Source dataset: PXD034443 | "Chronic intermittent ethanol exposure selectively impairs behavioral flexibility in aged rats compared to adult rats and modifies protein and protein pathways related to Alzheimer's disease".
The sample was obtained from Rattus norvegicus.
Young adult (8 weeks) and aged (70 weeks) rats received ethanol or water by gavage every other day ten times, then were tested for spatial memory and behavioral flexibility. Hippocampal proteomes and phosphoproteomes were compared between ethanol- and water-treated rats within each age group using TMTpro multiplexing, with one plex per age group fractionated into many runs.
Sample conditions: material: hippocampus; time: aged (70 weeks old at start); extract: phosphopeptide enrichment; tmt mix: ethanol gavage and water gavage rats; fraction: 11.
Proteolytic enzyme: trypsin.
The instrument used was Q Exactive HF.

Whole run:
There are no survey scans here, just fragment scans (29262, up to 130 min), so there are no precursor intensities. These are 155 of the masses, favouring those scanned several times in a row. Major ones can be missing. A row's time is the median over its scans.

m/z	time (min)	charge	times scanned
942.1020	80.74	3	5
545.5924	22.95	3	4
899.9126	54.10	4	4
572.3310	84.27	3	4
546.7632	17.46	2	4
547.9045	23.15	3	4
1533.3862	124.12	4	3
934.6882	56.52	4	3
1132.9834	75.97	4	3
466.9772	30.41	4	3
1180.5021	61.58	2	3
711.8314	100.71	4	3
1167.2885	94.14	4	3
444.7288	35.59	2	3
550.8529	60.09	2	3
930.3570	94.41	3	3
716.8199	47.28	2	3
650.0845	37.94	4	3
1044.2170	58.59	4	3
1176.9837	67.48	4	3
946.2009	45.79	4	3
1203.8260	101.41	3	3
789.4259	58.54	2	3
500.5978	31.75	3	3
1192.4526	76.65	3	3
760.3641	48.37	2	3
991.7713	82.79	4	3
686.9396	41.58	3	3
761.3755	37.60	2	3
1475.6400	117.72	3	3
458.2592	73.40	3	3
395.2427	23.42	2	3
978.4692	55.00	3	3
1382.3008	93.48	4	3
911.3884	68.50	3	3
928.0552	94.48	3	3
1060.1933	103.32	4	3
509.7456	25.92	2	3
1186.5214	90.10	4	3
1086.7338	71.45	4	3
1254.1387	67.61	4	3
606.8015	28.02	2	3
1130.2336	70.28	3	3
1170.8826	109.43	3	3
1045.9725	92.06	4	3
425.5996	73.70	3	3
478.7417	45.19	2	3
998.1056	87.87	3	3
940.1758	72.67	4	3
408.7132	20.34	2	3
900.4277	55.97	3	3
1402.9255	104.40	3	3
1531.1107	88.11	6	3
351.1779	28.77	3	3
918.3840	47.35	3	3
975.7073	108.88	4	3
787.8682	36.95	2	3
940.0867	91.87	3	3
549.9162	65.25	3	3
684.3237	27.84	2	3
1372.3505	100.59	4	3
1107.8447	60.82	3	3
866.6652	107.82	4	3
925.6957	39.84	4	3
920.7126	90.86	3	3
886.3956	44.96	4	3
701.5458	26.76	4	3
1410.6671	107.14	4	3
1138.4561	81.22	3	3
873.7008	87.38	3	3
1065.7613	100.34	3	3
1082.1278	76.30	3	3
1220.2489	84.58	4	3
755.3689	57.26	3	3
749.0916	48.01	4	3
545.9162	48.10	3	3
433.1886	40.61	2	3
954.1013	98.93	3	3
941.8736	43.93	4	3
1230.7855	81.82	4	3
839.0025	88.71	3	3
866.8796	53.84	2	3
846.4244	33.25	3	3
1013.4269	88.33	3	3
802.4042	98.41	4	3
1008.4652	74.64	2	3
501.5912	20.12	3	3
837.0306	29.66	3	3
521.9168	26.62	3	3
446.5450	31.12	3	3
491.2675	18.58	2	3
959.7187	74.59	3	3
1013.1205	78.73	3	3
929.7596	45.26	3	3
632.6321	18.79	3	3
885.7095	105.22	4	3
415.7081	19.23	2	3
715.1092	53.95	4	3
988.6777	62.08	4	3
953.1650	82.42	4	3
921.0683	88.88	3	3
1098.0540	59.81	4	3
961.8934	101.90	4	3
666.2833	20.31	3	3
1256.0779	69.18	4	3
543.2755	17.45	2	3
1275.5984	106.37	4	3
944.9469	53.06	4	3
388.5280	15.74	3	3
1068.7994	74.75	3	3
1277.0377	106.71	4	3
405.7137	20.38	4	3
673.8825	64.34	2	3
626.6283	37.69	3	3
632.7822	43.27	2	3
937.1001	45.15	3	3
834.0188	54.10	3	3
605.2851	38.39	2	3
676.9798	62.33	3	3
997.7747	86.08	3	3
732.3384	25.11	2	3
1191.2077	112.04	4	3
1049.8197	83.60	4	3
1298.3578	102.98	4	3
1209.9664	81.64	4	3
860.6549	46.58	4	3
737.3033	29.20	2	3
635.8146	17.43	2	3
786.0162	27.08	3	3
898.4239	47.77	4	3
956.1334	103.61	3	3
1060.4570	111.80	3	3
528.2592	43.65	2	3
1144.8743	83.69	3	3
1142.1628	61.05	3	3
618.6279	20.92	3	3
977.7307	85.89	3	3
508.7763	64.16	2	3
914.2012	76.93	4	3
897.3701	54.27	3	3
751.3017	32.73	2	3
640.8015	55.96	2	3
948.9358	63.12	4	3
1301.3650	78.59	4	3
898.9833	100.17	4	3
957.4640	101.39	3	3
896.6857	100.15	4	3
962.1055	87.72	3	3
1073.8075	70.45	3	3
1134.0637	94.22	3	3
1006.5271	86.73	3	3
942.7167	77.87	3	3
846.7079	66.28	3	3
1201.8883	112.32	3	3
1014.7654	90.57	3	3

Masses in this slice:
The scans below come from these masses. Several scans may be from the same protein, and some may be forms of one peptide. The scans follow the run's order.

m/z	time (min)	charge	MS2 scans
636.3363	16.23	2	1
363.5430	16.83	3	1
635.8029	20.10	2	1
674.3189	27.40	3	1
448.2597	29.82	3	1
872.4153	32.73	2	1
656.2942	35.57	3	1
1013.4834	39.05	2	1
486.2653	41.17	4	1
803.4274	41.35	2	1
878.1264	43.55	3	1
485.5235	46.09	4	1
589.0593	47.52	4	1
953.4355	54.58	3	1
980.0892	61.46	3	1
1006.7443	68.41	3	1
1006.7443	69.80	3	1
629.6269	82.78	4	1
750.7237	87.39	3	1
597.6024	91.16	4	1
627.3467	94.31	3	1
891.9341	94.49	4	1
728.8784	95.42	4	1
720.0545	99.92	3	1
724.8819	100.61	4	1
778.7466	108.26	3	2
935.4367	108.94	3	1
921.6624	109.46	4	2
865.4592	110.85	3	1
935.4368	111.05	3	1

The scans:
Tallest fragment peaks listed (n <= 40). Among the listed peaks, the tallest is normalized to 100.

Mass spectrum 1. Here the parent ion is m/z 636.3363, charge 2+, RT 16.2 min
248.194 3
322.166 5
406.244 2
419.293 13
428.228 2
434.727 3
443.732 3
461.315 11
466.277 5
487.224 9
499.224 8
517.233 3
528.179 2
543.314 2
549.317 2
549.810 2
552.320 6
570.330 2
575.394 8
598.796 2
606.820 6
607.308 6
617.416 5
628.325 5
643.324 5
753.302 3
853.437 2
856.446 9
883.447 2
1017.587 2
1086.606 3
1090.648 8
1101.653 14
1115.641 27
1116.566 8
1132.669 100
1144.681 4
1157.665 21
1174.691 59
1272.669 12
Peak annotations: -
Top hit: unknown

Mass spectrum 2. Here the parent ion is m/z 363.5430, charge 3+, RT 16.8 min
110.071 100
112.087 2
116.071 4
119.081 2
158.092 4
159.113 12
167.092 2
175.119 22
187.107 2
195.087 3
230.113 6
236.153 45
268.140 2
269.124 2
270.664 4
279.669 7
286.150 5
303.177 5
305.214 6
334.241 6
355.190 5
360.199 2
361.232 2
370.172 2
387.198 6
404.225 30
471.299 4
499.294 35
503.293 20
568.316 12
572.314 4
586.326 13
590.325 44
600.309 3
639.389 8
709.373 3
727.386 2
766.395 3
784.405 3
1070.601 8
Peak annotations: y1 175.119 | y2 303.177 | y3 404.225 | y4 503.293 | y5 590.325 | y6 727.386 | b2 499.294 | b3 586.326 | y1-17 158.092 | y2-17 286.150 | y3-17 387.198 | y5-18 572.314 | y6-18 709.373 | y6-18^2+ 355.190 | b3-18 568.316 | a1 334.241 | a2 471.299 | internal-SV-28 159.113 | internal-SV 187.107 | internal-TQ 230.113 | imm H 110.071 | imm R-17 112.087 | tag ion 305.214
Top hit: (+304.21)-GHSVTQR
Match probability: 0.99
Not ruled out: nothing close
Protein: Ankyrin 2 (Ank2, F1M9N9)

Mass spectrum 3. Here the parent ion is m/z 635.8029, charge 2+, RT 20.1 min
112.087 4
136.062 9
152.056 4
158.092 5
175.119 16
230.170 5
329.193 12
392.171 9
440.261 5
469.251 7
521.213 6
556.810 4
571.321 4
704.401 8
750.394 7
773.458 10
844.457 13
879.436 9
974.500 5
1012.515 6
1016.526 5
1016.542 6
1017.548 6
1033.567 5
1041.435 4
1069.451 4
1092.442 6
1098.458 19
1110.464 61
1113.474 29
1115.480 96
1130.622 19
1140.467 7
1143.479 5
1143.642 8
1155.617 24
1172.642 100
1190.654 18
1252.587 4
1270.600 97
Peak annotations: y1 175.119 | y3 392.171 | y4 521.213 | b5 750.394 | b6 879.436 | y1-17 158.092 | precursor 1270.600 | imm R-17 112.087
Top hit: (+304.21)-GTGTEEC(+57.02)GR
Match probability: 0.90
Not ruled out: nothing close
Protein: Metabotropic glutamate receptor 3 (Grm3, P31422)

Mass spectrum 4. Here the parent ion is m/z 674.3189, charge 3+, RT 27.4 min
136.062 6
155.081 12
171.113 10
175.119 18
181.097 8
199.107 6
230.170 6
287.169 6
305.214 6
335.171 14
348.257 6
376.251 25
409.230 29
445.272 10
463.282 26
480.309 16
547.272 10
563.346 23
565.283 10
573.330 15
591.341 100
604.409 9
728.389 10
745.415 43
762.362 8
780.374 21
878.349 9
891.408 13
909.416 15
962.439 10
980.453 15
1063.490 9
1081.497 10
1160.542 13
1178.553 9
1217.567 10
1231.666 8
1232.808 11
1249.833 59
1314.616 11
Peak annotations: y1 175.119 | y3 409.230 | y7 878.349 | b1 376.251 | b2 463.282 | b3 591.341 | b5 745.415 | y5-98 565.283 | y7-98 780.374 | y8-98 909.416 | y9-98 980.453 | y10-98 1081.497 | y11-98 1178.553 | b2-18 445.272 | b3-18 573.330 | b5-17 728.389 | a1 348.257 | a3 563.346 | internal-PG 155.081 | internal-PT-28 171.113 | internal-PT-18 181.097 | internal-PT 199.107 | tag ion 305.214
Top hit: (+304.21)-ASQPGPTAESQSS(+79.97)PHR
Match probability: 0.85
Not ruled out: (+304.21)-ASQPGPTAESQS(+79.97)SPHR (0.10)
Protein: Erythrocyte membrane protein band 4.1-like 2 (Epb41l2, A0A0G2K162)

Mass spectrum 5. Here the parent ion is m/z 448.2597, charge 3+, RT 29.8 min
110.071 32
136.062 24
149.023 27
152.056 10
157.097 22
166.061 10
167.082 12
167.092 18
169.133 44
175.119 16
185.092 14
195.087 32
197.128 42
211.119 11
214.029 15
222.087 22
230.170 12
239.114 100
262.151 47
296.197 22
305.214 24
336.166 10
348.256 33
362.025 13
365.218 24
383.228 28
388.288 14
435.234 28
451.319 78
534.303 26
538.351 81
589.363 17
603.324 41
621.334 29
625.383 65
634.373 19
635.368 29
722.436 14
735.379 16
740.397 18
Peak annotations: y1 451.319 | y2 538.351 | y3 625.383 | y4 722.436 | b2 239.114 | b3 336.166 | b4 435.234 | b5 534.303 | b6 621.334 | b6-18 603.324 | a2 211.119 | internal-SP-28 157.097 | internal-SP-18 167.082 | internal-PV-28 169.133 | internal-SP 185.092 | internal-PV 197.128 | internal-PVV 296.197 | internal-PVVS 383.228 | imm H 110.071 | tag ion 305.214
Top hit: THPVVSPSSK(+304.21)
Match probability: 0.99
Not ruled out: nothing close
Protein: Ankyrin 2 (Ank2, F1M9N9)

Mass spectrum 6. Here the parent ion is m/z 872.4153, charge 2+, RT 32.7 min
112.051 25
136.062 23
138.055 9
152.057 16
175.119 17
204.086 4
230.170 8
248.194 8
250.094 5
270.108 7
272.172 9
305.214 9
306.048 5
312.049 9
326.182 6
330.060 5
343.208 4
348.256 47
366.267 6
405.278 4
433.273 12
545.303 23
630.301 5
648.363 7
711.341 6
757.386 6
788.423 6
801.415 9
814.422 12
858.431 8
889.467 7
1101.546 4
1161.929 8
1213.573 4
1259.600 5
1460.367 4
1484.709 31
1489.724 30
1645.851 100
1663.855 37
Peak annotations: y1 175.119 | y3 343.208 | y5 545.303 | y7 757.386 | y8 858.431 | b1 433.273 | b3 648.363 | y3-17 326.182 | y12-98 1213.573 | b5-98 788.423 | b6-98 889.467 | b8-98 1101.546 | a1 405.278 | tag ion 305.214
Top hit: (+304.21)-QSQGT(+79.97)TPDTTPAR
Match probability: 0.90
Not ruled out: (+304.21)-QSQGTT(+79.97)PDTTPAR (0.05)
Protein: Ankyrin 2 (Ank2, F1M9N9)

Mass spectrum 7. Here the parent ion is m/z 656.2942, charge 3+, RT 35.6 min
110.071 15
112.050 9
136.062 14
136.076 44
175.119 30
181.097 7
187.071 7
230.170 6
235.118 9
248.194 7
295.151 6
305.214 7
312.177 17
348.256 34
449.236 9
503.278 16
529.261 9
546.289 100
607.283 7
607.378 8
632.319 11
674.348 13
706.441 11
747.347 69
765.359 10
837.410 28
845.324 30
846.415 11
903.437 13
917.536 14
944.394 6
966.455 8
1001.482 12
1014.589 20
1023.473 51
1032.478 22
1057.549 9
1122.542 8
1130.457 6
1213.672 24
Peak annotations: y1 175.119 | y2 312.177 | y3 449.236 | y4 546.289 | y5 674.348 | y6 837.410 | y7 966.455 | y8 1023.473 | y9 1122.542 | b4 845.324 | b5 944.394 | b7 1130.457 | y2-17 295.151 | y4-17 529.261 | b2-98 503.278 | b3-98 632.319 | b4-98 747.347 | b5-98 846.415 | b6-98 903.437 | b7-98 1032.478 | internal-GE 187.071 | internal-PH 235.118 | imm H 110.071 | imm Y 136.076 | tag ion 305.214
Top hit: (+304.21)-S(+79.97)EEDVGEYQPHHR
Match probability: 0.99
Not ruled out: nothing close
Protein: Erythrocyte membrane protein band 4.1-like 2 (Epb41l2, A0A0G2K162)

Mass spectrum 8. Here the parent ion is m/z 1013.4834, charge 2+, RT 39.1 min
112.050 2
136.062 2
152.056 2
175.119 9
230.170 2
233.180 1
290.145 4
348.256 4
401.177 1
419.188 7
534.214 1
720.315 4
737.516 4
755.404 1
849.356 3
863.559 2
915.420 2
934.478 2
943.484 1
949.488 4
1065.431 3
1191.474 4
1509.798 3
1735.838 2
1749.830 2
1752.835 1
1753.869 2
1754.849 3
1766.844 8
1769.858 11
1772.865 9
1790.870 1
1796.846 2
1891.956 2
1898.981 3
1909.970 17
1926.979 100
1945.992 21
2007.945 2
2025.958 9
Peak annotations: y1 175.119 | y2 290.145 | y3 419.188 | y4 534.214 | y6 720.315 | y7 849.356 | y9 1065.431 | b1 737.516 | y3-18 401.177 | y11-98 1191.474 | b3-98 863.559 | b9-98 1509.798 | b9-98^2+ 755.404 | b11-98 1753.869 | precursor 2025.958
Top hit: (+304.21)-K(+304.21)GS(+79.97)SEESVDEDR
Match probability: 0.98
Not ruled out: nothing close
Protein: Ankyrin 2 (Ank2, F1M9N9)

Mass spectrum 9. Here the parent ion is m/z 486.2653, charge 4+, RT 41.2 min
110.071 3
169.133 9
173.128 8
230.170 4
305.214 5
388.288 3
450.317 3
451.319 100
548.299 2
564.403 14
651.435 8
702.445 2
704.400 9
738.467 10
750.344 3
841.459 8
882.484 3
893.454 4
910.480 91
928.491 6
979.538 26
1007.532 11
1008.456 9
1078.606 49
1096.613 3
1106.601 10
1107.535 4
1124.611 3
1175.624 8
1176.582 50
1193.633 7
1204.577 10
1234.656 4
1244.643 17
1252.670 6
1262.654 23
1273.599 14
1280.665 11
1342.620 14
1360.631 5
Peak annotations: y1 451.319 | y2 564.403 | y3 651.435 | y4 738.467 | b2 548.299 | b3 704.400 | b4 841.459 | b5 1008.456 | b7 1204.577 | b5-98 910.480 | b6-98 1007.532 | b7-98 1106.601 | b8-98 1193.633 | b8-18 1273.599 | b9-98 1280.665 | b9-18 1360.631 | a7 1176.582 | imm H 110.071 | tag ion 305.214
Top hit: (+304.21)-NERHS(+79.97)PVSSIK(+304.21)
Match probability: 0.99
Not ruled out: nothing close
Protein: Ankyrin 2 (Ank2, F1M9N9)

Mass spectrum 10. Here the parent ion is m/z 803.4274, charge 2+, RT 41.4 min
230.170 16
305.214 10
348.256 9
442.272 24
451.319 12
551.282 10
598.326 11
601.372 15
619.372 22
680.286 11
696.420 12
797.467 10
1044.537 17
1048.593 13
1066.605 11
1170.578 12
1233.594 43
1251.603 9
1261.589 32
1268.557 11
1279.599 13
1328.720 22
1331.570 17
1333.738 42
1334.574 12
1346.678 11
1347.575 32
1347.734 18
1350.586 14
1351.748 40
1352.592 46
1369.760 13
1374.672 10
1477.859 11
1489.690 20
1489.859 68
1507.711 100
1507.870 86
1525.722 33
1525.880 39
Peak annotations: y1 451.319 | y4 696.420 | y5 797.467 | b1 442.272 | y8-98 1066.605 | b3-98 598.326 | tag ion 305.214
Top hit: (+304.21)-HSS(+79.97)LTSSAK(+304.21)
Match probability: 0.55
Not ruled out: (+304.21)-HS(+79.97)SLTSSAK(+304.21) (0.35)
Protein: Ankyrin 2 (Ank2, F1M9N9)

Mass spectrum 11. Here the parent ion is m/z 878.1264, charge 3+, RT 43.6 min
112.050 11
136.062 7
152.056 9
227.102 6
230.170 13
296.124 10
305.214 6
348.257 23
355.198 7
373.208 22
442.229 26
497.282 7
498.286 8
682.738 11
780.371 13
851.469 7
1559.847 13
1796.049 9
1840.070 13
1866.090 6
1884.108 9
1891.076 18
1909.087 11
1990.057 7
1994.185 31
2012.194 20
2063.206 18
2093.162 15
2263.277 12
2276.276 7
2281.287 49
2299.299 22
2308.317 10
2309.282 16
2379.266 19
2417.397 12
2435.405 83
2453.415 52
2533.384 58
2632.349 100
Peak annotations: -
Top hit: no peptide assigned

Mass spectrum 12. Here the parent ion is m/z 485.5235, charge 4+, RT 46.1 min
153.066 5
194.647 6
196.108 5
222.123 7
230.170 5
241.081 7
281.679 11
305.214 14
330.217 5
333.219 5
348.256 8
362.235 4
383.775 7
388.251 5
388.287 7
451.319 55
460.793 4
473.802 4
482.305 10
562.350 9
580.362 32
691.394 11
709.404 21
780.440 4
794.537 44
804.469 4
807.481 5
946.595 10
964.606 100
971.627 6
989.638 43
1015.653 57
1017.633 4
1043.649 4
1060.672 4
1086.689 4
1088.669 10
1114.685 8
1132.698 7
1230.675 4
Peak annotations: y1 451.319 | y2 580.362 | y3 709.404 | y4 780.440 | b1 362.235 | b2 794.537 | b6 1230.675 | y2-18 562.350 | y2-18^2+ 281.679 | y3-18 691.394 | b4-98 964.606 | b6-98 1132.698 | tag ion 305.214
Top hit: (+304.21)-GK(+304.21)TS(+79.97)PAEEK(+304.21)
Match probability: 0.90
Not ruled out: (+304.21)-GK(+304.21)T(+79.97)SPAEEK(+304.21) (0.05)
Protein: Ankyrin 2 (Ank2, F1M9N9)

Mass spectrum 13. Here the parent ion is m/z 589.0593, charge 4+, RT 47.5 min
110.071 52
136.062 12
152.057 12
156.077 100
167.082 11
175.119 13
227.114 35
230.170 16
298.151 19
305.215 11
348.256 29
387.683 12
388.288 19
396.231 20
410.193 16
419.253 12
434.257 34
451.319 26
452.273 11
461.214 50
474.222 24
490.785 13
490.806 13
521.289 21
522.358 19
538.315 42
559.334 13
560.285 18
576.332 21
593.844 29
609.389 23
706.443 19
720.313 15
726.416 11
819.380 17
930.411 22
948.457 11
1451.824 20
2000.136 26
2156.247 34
Peak annotations: y1 451.319 | y2 522.358 | y3 609.389 | y4 706.443 | b1 419.253 | b3^2+ 490.806 | b4^2+ 559.334 | b5-98^2+ 593.844 | imm H 110.071 | tag ion 305.215
Top hit: (+304.21)-NEK(+304.21)HS(+79.97)PVS(+79.97)PSAK(+304.21)
Match probability: 0.99
Not ruled out: nothing close
Protein: Ankyrin 2 (Ank2, F1M9N9)

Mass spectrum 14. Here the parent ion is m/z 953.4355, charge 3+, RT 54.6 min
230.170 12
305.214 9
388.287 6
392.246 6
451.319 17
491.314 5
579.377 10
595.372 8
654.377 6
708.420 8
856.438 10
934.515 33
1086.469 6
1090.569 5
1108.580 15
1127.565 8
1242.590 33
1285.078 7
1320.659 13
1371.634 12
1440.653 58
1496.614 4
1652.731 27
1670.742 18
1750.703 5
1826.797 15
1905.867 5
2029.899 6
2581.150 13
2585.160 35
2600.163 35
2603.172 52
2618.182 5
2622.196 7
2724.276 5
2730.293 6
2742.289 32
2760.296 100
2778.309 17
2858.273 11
Peak annotations: y1 451.319 | y2 579.377 | y3 708.420 | y5 934.515 | y7 1108.580 | y9 1320.659 | b1 392.246 | b2 491.314 | b3 654.377 | b5 856.438 | b7 1127.565 | b8 1242.590 | b9 1371.634 | b12 1750.703 | y7-18 1090.569 | b10-98 1440.653 | b12-98 1652.731 | b14-98 1826.797 | precursor 2858.273 | tag ion 305.214
Top hit: (+304.21)-SVYSDRDDES(+79.97)PDSSPEEQK(+304.21)
Match probability: 0.99
Not ruled out: nothing close
Protein: Ankyrin 2 (Ank2, F1M9N9)

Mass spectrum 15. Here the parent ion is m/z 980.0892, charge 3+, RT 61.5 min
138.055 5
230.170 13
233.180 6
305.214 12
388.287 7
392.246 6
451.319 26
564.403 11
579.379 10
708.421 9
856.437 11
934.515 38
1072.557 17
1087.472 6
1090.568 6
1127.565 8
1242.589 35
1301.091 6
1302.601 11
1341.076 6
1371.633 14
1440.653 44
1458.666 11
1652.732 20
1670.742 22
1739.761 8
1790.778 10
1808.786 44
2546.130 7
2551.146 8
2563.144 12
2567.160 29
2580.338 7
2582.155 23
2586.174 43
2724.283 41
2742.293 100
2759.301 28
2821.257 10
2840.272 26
Compared with scan 14, this peptide measures about 79.96 Da heavier. Shared peaks include scan 14's b5, b7, b8, b9, y1, y2, y3 and y5.
Peak annotations: y1 451.319 | y2 579.379 | y3 708.421 | y5 934.515 | b1 392.246 | b5 856.437 | b7 1127.565 | b8 1242.589 | b9 1371.633 | y7-98 1090.568 | b10-98 1440.653 | b12-98 1652.732 | b13-98 1739.761 | tag ion 305.214
Top hit: (+304.21)-SVYSDRDDES(+79.97)PDSS(+79.97)PEEQK(+304.21)
Match probability: 0.80
Not ruled out: (+304.21)-SVYSDRDDESPDS(+79.97)S(+79.97)PEEQK(+304.21) (0.15)
Protein: Ankyrin 2 (Ank2, F1M9N9)

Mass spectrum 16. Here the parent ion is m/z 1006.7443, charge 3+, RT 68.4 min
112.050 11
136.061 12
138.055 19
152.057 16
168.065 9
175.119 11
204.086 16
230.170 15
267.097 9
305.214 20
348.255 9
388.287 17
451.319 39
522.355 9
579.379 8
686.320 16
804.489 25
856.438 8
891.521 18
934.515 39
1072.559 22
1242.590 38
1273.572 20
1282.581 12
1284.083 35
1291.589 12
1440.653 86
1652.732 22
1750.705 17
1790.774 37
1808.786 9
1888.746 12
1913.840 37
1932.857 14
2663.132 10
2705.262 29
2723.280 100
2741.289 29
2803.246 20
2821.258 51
Compared with scan 14, the neutral mass is about 159.93 Da heavier. The peaks in common include scan 14's b5, b8, b12, y1, y2 and y5.
Peak annotations: y1 451.319 | y2 579.379 | y5 934.515 | b5 856.438 | b8 1242.590 | b9^2+ 686.320 | b12 1750.705 | b10-98 1440.653 | b12-98 1652.732 | tag ion 305.214
Top hit: (+304.21)-SVYSDRDDES(+79.97)PDS(+79.97)S(+79.97)PEEQK(+304.21)
Match probability: 0.90
Not ruled out: nothing close
Protein: Ankyrin 2 (Ank2, F1M9N9)

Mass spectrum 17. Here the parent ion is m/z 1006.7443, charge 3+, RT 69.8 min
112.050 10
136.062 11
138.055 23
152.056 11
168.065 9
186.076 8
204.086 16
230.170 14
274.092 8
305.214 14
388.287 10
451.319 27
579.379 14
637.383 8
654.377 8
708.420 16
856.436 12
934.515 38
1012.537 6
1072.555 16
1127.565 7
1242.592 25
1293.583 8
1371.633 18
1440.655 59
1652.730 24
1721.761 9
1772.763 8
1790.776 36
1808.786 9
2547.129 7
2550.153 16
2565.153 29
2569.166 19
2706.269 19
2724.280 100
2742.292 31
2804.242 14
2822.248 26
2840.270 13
Same precursor as scan 16. The peaks in common include scan 16's b5, b8, y1, y2 and y5.
Peak annotations: y1 451.319 | y2 579.379 | y3 708.420 | y5 934.515 | b3 654.377 | b5 856.436 | b6 1012.537 | b7 1127.565 | b8 1242.592 | b9 1371.633 | b10-98 1440.655 | b12-98 1652.730 | tag ion 305.214
Top hit: (+304.21)-SVYSDRDDES(+79.97)PDS(+79.97)S(+79.97)PEEQK(+304.21)
Match probability: 0.98
Not ruled out: nothing close
Protein: Ankyrin 2 (Ank2, F1M9N9)

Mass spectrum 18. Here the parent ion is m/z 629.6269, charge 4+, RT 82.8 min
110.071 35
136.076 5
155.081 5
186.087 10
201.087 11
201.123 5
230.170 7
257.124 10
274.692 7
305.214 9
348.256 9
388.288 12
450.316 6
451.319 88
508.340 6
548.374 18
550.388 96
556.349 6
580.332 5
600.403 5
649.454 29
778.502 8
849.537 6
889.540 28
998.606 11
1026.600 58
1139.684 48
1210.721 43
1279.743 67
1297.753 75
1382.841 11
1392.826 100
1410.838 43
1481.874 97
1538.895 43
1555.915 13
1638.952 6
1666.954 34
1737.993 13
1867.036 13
Peak annotations: y1 451.319 | y2 550.388 | y3 649.454 | y4 778.502 | y5 849.537 | b6 889.540 | b7 1026.600 | b8 1139.684 | b9 1210.721 | b10 1297.753 | b11 1410.838 | b12 1481.874 | b13 1538.895 | b14 1666.954 | b15 1737.993 | b16 1867.036 | b10-18 1279.743 | b11-18 1392.826 | a7 998.606 | a11 1382.841 | a14 1638.952 | internal-GQ 186.087 | internal-AE 201.087 | internal-SL 201.123 | internal-AGQ 257.124 | imm H 110.071 | tag ion 305.214
Top hit: K(+304.21)GNTALHIASLAGQAEVVK(+304.21)
Match probability: 0.99
Not ruled out: nothing close
Protein: Ankyrin 2 (Ank2, F1M9N9)

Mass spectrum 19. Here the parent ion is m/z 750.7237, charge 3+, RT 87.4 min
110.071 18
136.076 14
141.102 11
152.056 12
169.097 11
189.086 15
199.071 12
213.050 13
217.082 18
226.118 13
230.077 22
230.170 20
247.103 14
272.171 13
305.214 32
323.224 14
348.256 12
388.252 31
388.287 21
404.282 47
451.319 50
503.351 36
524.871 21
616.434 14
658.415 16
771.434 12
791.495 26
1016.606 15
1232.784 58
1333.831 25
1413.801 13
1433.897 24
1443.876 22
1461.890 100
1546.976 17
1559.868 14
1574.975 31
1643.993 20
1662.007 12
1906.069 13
Peak annotations: y2 247.103 | b1 404.282 | b2 503.351 | b3 616.434 | b4^2+ 524.871 | b8 1559.868 | y2-17 230.077 | b6-98 1232.784 | b7-98 1333.831 | b7-18 1413.801 | b8-98 1461.890 | b8-18^2+ 771.434 | b9-98 1574.975 | b10-98 1662.007 | b12-98 1906.069 | internal-DT-28 189.086 | internal-DT-18 199.071 | internal-DT 217.082 | tag ion 305.214
Top hit: (+304.21)-VVLK(+304.21)S(+79.97)DTQLSEDNN
Match probability: 0.95
Not ruled out: nothing close
Protein: Ankyrin 2 (Ank2, F1M9N9)

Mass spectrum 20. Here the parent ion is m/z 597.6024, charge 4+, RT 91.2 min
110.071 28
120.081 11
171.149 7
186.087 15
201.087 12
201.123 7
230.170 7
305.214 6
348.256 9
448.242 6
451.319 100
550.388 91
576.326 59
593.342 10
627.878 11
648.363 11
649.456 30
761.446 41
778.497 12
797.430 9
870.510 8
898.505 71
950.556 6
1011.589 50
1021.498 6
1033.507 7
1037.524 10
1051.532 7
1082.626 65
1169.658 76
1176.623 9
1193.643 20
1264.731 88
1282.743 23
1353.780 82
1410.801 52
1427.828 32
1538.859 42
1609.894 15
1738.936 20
Relative to scan 18, this peptide measures about 128.10 Da lighter. The peaks in common include scan 18's y1, y2, y3 and y4. Moved by the same mass: scan 18's b6 to 761.446 (b5 here), b7 to 898.505 (b6 here), b8 to 1011.589 (b7 here), b9 to 1082.626 (b8 here), b10 to 1169.658 (b9 here).
Peak annotations: y1 451.319 | y2 550.388 | y3 649.456 | y4 778.497 | b4 648.363 | b5 761.446 | b6 898.505 | b7 1011.589 | b8 1082.626 | b9 1169.658 | b10 1282.743 | b11 1353.780 | b12 1410.801 | b13 1538.859 | b14 1609.894 | b15 1738.936 | b9-18^2+ 576.326 | b10-18 1264.731 | a6 870.510 | precursor-17^4+ 593.342 | internal-GQ 186.087 | internal-AE 201.087 | internal-SL 201.123 | imm H 110.071 | tag ion 305.214
Top hit: (+304.21)-GNTALHIASLAGQAEVVK(+304.21)
Match probability: 0.99
Not ruled out: nothing close
Protein: Ankyrin 2 (Ank2, F1M9N9)

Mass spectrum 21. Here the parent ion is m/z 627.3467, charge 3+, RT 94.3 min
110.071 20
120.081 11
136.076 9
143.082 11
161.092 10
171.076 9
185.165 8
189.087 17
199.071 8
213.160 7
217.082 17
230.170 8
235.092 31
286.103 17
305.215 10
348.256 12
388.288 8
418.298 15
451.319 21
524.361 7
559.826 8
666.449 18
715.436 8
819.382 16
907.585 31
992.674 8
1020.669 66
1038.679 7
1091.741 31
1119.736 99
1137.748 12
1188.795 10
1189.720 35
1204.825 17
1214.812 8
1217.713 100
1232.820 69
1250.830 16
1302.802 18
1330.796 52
Peak annotations: y2 235.092 | b4^2+ 559.826 | b5 1217.713 | b6 1330.796 | b7^2+ 715.436 | y2-18 217.082 | b3-98 907.585 | b4-98 1020.669 | b5-98 1119.736 | b6-98 1232.820 | b7-98^2+ 666.449 | a5 1189.720 | a6 1302.802 | internal-ST-28 161.092 | internal-ST-18 171.076 | internal-LV-28 185.165 | internal-ST 189.087 | internal-LV 213.160 | tag ion 305.215
Top hit: (+304.21)-K(+304.21)TS(+79.97)LVIVESTD
Match probability: 0.70
Not ruled out: (+304.21)-K(+304.21)T(+79.97)SLVIVESTD (0.25)
Protein: Ankyrin 2 (Ank2, F1M9N9)

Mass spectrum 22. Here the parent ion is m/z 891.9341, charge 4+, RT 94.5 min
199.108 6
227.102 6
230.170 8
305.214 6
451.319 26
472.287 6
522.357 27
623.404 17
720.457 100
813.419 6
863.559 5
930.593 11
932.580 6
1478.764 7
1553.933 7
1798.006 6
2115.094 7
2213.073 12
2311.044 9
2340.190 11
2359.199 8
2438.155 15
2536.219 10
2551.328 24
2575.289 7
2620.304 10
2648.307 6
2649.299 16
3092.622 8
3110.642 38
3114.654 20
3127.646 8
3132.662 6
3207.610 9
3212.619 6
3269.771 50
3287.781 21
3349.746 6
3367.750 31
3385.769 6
Peak annotations: y1 451.319 | y2 522.357 | y3 623.404 | y4 720.457 | y6 930.593 | y12 1553.933 | y14 1798.006 | b3-98 863.559 | b15-98 2311.044 | tag ion 305.214
Top hit: (+304.21)-K(+304.21)GS(+79.97)S(+79.97)EES(+79.97)VDEDRGLAPEPLPTAK(+304.21)
Match probability: 0.85
Not ruled out: nothing close
Protein: Ankyrin 2 (Ank2, F1M9N9)

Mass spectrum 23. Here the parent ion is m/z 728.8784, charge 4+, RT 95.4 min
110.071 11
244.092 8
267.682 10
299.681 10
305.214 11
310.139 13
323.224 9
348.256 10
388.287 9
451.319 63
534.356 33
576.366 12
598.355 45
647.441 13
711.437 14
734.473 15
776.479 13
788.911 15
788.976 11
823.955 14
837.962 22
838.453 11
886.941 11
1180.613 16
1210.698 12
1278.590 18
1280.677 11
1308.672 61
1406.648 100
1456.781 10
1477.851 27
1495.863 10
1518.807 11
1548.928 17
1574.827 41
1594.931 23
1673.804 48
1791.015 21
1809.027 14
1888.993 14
Peak annotations: y1 451.319 | y2 598.355 | y2^2+ 299.681 | y3 711.437 | b7 1278.590 | b9 1406.648 | b12 1673.804 | b13^2+ 886.941 | y2-64 534.356 | y2-64^2+ 267.682 | y3-64 647.441 | y4-64 734.473 | b7-98 1180.613 | b9-98 1308.672 | b11-98 1518.807 | b15-98 1888.993 | internal-DQ 244.092 | tag ion 305.214
Top hit: (+304.21)-RVS(+79.97)RS(+79.97)LDGAPIGVVDQSLM(+15.99)K(+304.21)
Match probability: 0.90
Not ruled out: nothing close
Protein: Erythrocyte membrane protein band 4.1-like 2 (Epb41l2, A0A0G2K162)

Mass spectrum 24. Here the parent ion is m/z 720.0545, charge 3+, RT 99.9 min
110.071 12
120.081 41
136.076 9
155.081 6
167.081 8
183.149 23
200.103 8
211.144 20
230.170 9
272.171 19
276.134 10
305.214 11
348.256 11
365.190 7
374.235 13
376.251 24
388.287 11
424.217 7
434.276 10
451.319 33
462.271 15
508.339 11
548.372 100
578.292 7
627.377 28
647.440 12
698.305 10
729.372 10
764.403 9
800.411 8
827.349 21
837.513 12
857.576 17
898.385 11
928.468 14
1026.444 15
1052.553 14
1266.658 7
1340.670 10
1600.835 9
Peak annotations: y1 451.319 | y2 548.372 | y3 647.440 | y5 857.576 | b3 698.305 | b4 827.349 | b5 898.385 | b6 1026.444 | b4-98 729.372 | b5-98 800.411 | b6-98 928.468 | internal-PI-28 183.149 | internal-AQ 200.103 | internal-PI 211.144 | internal-QF 276.134 | imm F 120.081 | tag ion 305.214
Top hit: (+304.21)-S(+79.97)PEEAQFQPIVPK(+304.21)
Match probability: 0.99
Not ruled out: nothing close
Protein: Ankyrin 2 (Ank2, F1M9N9)

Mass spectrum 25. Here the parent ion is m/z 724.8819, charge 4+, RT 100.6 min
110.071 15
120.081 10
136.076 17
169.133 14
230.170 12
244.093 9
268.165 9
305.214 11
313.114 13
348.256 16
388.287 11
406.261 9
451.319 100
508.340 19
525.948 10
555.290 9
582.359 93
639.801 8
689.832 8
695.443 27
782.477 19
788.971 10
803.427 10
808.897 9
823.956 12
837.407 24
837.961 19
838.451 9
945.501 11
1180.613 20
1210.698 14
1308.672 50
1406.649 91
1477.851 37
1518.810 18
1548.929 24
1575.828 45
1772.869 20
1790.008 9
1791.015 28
Compared with scan 23, the neutral mass is about 15.99 Da lighter. Shared peaks include that scan's b9 and y1. Moved by the same mass: scan 23's y2 to 582.359, y3 to 695.443.
Peak annotations: y1 451.319 | y2 582.359 | y3 695.443 | y4 782.477 | b7^2+ 639.801 | b9 1406.649 | b11^2+ 808.897 | b12^2+ 837.407 | b13 1772.869 | b7-98 1180.613 | b9-98 1308.672 | b11-98 1518.810 | b12-98 1575.828 | internal-DQ 244.093 | internal-PIG 268.165 | tag ion 305.214
Top hit: (+304.21)-RVS(+79.97)RS(+79.97)LDGAPIGVVDQSLMK(+304.21)
Match probability: 0.90
Not ruled out: nothing close
Protein: Erythrocyte membrane protein band 4.1-like 2 (Epb41l2, A0A0G2K162)

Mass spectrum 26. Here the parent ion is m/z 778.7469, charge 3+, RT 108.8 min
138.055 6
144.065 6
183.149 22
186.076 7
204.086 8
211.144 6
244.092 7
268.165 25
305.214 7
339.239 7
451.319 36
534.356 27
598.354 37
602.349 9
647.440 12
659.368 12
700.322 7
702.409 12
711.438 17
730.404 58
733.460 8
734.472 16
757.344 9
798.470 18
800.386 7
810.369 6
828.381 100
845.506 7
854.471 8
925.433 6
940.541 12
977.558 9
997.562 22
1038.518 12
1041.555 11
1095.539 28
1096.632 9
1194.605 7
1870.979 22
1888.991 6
Compared with scan 23, the neutral mass is about 578.27 Da lighter. Shared peaks include scan 23's y1, y2 and y3. Moved by the same mass: scan 23's b7 to 700.322 (b3 here), b9 to 828.381 (b5 here), b12 to 1095.539 (b8 here).
Peak annotations: y1 451.319 | y2 598.354 | y3 711.438 | y4 798.470 | y6 1041.555 | b3 700.322 | b4 757.344 | b5 828.381 | b6 925.433 | b7 1038.518 | b8 1095.539 | b9 1194.605 | y2-64 534.356 | y3-64 647.440 | y4-64 734.472 | y6-64 977.558 | b3-98 602.349 | b4-98 659.368 | b5-98 730.404 | b5-18 810.369 | b7-98 940.541 | b8-98 997.562 | b9-98 1096.632 | a5 800.386 | internal-PI-28 183.149 | internal-PI 211.144 | internal-DQ 244.092 | internal-PIG 268.165 | tag ion 305.214
Top hit: (+304.21)-S(+79.97)LDGAPIGVVDQSLM(+15.99)K(+304.21)
Match probability: 0.99
Not ruled out: nothing close
Protein: Erythrocyte membrane protein band 4.1-like 2 (Epb41l2, A0A0G2K162)

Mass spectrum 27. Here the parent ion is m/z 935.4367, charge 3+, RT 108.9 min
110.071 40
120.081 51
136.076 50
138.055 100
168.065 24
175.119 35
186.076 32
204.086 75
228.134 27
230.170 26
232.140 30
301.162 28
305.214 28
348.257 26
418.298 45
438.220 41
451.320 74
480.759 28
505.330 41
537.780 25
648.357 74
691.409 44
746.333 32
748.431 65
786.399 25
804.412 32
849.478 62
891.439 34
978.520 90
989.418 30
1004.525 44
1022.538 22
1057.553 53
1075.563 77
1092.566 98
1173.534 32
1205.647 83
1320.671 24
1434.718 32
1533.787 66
Peak annotations: y1 175.119 | y2 232.140 | y6 746.333 | b1 418.298 | b2 505.330 | b3 691.409 | b4 748.431 | b5 849.478 | b6 978.520 | b7 1092.566 | b8 1205.647 | b9 1320.671 | b10 1434.718 | b11 1533.787 | y3-98 301.162 | y4-98 438.220 | y6-98 648.357 | y9-98 989.418 | y11-98 1173.534 | internal-NL 228.134 | imm H 110.071 | tag ion 305.214
Top hit: (+304.21)-LSWGTENLDNVALSSS(+79.97)PIHS(+79.97)GR
Match probability: 0.80
Not ruled out: (+304.21)-LSWGTENLDNVALSS(+79.97)SPIHS(+79.97)GR (0.10); (+304.21)-LSWGTENLDNVALS(+79.97)SSPIHS(+79.97)GR (0.10)
Protein: Ankyrin 2 (Ank2, F1M9N9)

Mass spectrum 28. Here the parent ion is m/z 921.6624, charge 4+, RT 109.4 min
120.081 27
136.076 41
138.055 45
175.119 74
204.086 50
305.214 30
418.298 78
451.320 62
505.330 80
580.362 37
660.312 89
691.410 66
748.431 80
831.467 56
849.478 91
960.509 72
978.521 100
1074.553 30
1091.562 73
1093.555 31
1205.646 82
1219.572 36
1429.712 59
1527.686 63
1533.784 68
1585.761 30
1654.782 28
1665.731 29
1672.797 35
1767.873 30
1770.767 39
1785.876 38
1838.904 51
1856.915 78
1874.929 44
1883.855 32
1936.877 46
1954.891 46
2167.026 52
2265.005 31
Peak annotations: y1 175.119 | y5 660.312 | b1 418.298 | b2 505.330 | b3 691.410 | b4 748.431 | b5 849.478 | b6 978.521 | b8 1205.646 | b11 1533.784 | y13-98 1527.686 | b5-18 831.467 | b6-18 960.509 | b7-18 1074.553 | b15-17 1874.929 | tag ion 305.214
Top hit: (+304.21)-LSWGTENLDNVALSSS(+79.97)PIHS(+79.97)GRAS(+79.97)PC(+57.02)LDR
Match probability: 0.55
Not ruled out: (+304.21)-LSWGTENLDNVALS(+79.97)SSPIHS(+79.97)GRAS(+79.97)PC(+57.02)LDR (0.10); (+304.21)-LSWGTENLDNVALSS(+79.97)SPIHS(+79.97)GRAS(+79.97)PC(+57.02)LDR (0.10)
Protein: Ankyrin 2 (Ank2, F1M9N9), if the peptide is right

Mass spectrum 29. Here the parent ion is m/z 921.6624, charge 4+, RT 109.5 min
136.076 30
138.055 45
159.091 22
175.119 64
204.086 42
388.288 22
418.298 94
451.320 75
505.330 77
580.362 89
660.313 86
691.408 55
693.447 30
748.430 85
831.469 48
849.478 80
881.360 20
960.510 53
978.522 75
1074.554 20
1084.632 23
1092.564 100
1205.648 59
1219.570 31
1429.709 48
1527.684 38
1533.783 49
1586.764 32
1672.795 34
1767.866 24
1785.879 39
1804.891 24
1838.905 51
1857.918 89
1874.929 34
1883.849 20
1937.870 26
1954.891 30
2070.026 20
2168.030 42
Peak annotations: y1 175.119 | y5 660.313 | b1 418.298 | b2 505.330 | b3 691.408 | b4 748.430 | b5 849.478 | b6 978.522 | b7 1092.564 | b8 1205.648 | b11 1533.783 | y13-98 1527.684 | b5-18 831.469 | b6-18 960.510 | b7-18 1074.554 | b15-17 1874.929 | imm W 159.091
Top hit: (+304.21)-LSWGTENLDNVALSSS(+79.97)PIHS(+79.97)GRAS(+79.97)PC(+57.02)LDR
Match probability: 0.55
Not ruled out: (+304.21)-LSWGTENLDNVALS(+79.97)SSPIHS(+79.97)GRAS(+79.97)PC(+57.02)LDR (0.10); (+304.21)-LSWGTENLDNVALSS(+79.97)SPIHS(+79.97)GRAS(+79.97)PC(+57.02)LDR (0.10)
Protein: Ankyrin 2 (Ank2, F1M9N9), if the peptide is right

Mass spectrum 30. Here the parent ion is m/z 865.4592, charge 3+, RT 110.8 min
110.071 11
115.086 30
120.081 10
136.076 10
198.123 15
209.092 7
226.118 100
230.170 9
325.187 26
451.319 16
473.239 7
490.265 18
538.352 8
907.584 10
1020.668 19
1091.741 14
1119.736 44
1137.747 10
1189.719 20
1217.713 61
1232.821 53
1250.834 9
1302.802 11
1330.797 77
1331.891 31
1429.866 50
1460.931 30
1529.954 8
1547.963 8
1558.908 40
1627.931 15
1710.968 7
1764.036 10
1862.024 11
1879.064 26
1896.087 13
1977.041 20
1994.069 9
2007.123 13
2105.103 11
Peak annotations: y4 490.265 | b5 1217.713 | b6 1330.797 | b7 1429.866 | b8 1558.908 | b11 1862.024 | b12 1977.041 | b13 2105.103 | y4-17 473.239 | b3-98 907.584 | b4-98 1020.668 | b5-98 1119.736 | b6-98 1232.821 | b7-98 1331.891 | b8-98 1460.931 | b9-98 1547.963 | b9-18 1627.931 | b11-98 1764.036 | b12-98 1879.064 | b13-98 2007.123 | a5 1189.719 | a6 1302.802 | internal-QP-28 198.123 | internal-QP 226.118 | internal-PQV 325.187 | imm F 120.081
Top hit: (+304.21)-K(+304.21)TS(+79.97)LVIVESTDDQPQVF
Match probability: 0.80
Not ruled out: (+304.21)-K(+304.21)T(+79.97)SLVIVESTDDQPQVF (0.20)
Protein: Ankyrin 2 (Ank2, F1M9N9)

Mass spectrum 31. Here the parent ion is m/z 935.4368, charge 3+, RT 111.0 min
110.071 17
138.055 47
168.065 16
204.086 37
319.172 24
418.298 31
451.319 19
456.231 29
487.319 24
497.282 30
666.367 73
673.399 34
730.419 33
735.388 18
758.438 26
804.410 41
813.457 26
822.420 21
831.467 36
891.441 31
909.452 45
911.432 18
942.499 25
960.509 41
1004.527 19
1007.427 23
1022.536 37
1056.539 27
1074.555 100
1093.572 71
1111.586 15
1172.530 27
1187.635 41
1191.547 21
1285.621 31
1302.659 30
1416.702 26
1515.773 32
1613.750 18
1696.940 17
Peak annotations: y3 319.172 | y4 456.231 | y6 666.367 | y9 1007.427 | y11 1191.547 | b1 418.298 | b7 1172.530 | b8 1285.621 | b11 1613.750 | y7-98 735.388 | y8-98 822.420 | y9-98 909.452 | y10-98 1022.536 | y11-98 1093.572 | b2-98 487.319 | b3-98 673.399 | b4-98 730.419 | b5-98 831.467 | b5-18 911.432 | b6-98 960.509 | b7-98 1074.555 | b8-98 1187.635 | b9-98 1302.659 | b10-98 1416.702 | b11-98 1515.773 | imm H 110.071
Top hit: (+304.21)-LS(+79.97)WGTENLDNVALSSS(+79.97)PIHSGR
Match probability: 0.98
Not ruled out: nothing close
Protein: Ankyrin 2 (Ank2, F1M9N9)

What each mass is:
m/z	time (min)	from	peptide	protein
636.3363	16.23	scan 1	unassigned	-
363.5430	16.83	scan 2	(+304.21)-GHSVTQR	Ank2
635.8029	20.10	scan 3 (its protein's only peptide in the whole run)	(+304.21)-GTGTEEC(+57.02)GR	Grm3 (rests on one peptide)
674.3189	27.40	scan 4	(+304.21)-ASQPGPTAESQSS(+79.97)PHR (site uncertain)	Epb41l2
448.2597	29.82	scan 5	THPVVSPSSK(+304.21)	Ank2
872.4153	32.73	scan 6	(+304.21)-QSQGT(+79.97)TPDTTPAR (site uncertain)	Ank2
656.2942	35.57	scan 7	(+304.21)-S(+79.97)EEDVGEYQPHHR	Epb41l2
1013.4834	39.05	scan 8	(+304.21)-K(+304.21)GS(+79.97)SEESVDEDR	Ank2
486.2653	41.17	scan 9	(+304.21)-NERHS(+79.97)PVSSIK(+304.21)	Ank2
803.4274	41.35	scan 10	(+304.21)-HSS(+79.97)LTSSAK(+304.21) (site uncertain)	Ank2
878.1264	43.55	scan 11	unassigned	-
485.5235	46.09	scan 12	(+304.21)-GK(+304.21)TS(+79.97)PAEEK(+304.21) (site uncertain)	Ank2
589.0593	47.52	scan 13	(+304.21)-NEK(+304.21)HS(+79.97)PVS(+79.97)PSAK(+304.21)	Ank2
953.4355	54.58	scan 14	(+304.21)-SVYSDRDDES(+79.97)PDSSPEEQK(+304.21)	Ank2
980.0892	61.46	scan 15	(+304.21)-SVYSDRDDES(+79.97)PDSS(+79.97)PEEQK(+304.21) (site uncertain)	Ank2
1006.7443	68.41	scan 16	(+304.21)-SVYSDRDDES(+79.97)PDS(+79.97)S(+79.97)PEEQK(+304.21)	Ank2
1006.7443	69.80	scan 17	(+304.21)-SVYSDRDDES(+79.97)PDS(+79.97)S(+79.97)PEEQK(+304.21)	Ank2
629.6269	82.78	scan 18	K(+304.21)GNTALHIASLAGQAEVVK(+304.21)	Ank2
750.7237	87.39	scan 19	(+304.21)-VVLK(+304.21)S(+79.97)DTQLSEDNN	Ank2
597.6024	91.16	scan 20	(+304.21)-GNTALHIASLAGQAEVVK(+304.21)	Ank2
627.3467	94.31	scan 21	(+304.21)-K(+304.21)TS(+79.97)LVIVESTD (site uncertain)	Ank2
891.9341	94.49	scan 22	(+304.21)-K(+304.21)GS(+79.97)S(+79.97)EES(+79.97)VDEDRGLAPEPLPTAK(+304.21)	Ank2
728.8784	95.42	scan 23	(+304.21)-RVS(+79.97)RS(+79.97)LDGAPIGVVDQSLM(+15.99)K(+304.21)	Epb41l2
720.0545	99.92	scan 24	(+304.21)-S(+79.97)PEEAQFQPIVPK(+304.21)	Ank2
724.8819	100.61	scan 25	(+304.21)-RVS(+79.97)RS(+79.97)LDGAPIGVVDQSLMK(+304.21)	Epb41l2
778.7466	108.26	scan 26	(+304.21)-S(+79.97)LDGAPIGVVDQSLM(+15.99)K(+304.21)	Epb41l2
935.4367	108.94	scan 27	(+304.21)-LSWGTENLDNVALSSS(+79.97)PIHS(+79.97)GR (site uncertain)	Ank2
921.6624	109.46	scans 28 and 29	(+304.21)-LSWGTENLDNVALSSS(+79.97)PIHS(+79.97)GRAS(+79.97)PC(+57.02)LDR (uncertain)	Ank2, if the peptide is right
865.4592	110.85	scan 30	(+304.21)-K(+304.21)TS(+79.97)LVIVESTDDQPQVF (site uncertain)	Ank2
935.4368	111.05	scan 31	(+304.21)-LS(+79.97)WGTENLDNVALSSS(+79.97)PIHSGR	Ank2

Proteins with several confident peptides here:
- Scans 2, 5, 6, 8, 9, 10, 12, 13, 14, 15, 16, 17, 18, 19, 20, 21, 22, 24, 27, 30 and 31: 17 peptides of Ankyrin 2 (Ank2, F1M9N9). These scans cover residues 75-93, 926-947, 1670-1678, 1721-1743, 1796-1805, 1815-1823, 1836-1847, 1871-1881, 2018-2024, 2692-2704, 3061-3073, 3247-3265, 3814-3830 and 3914-3927 of its 3928 residues. Scans 28 and 29 may belong here too.
- Scans 4, 7, 23, 25 and 26: 4 peptides of Erythrocyte membrane protein band 4.1-like 2 (Epb41l2, A0A0G2K162). These scans cover residues 46-61, 541-560 and 792-804 of its 1048 residues.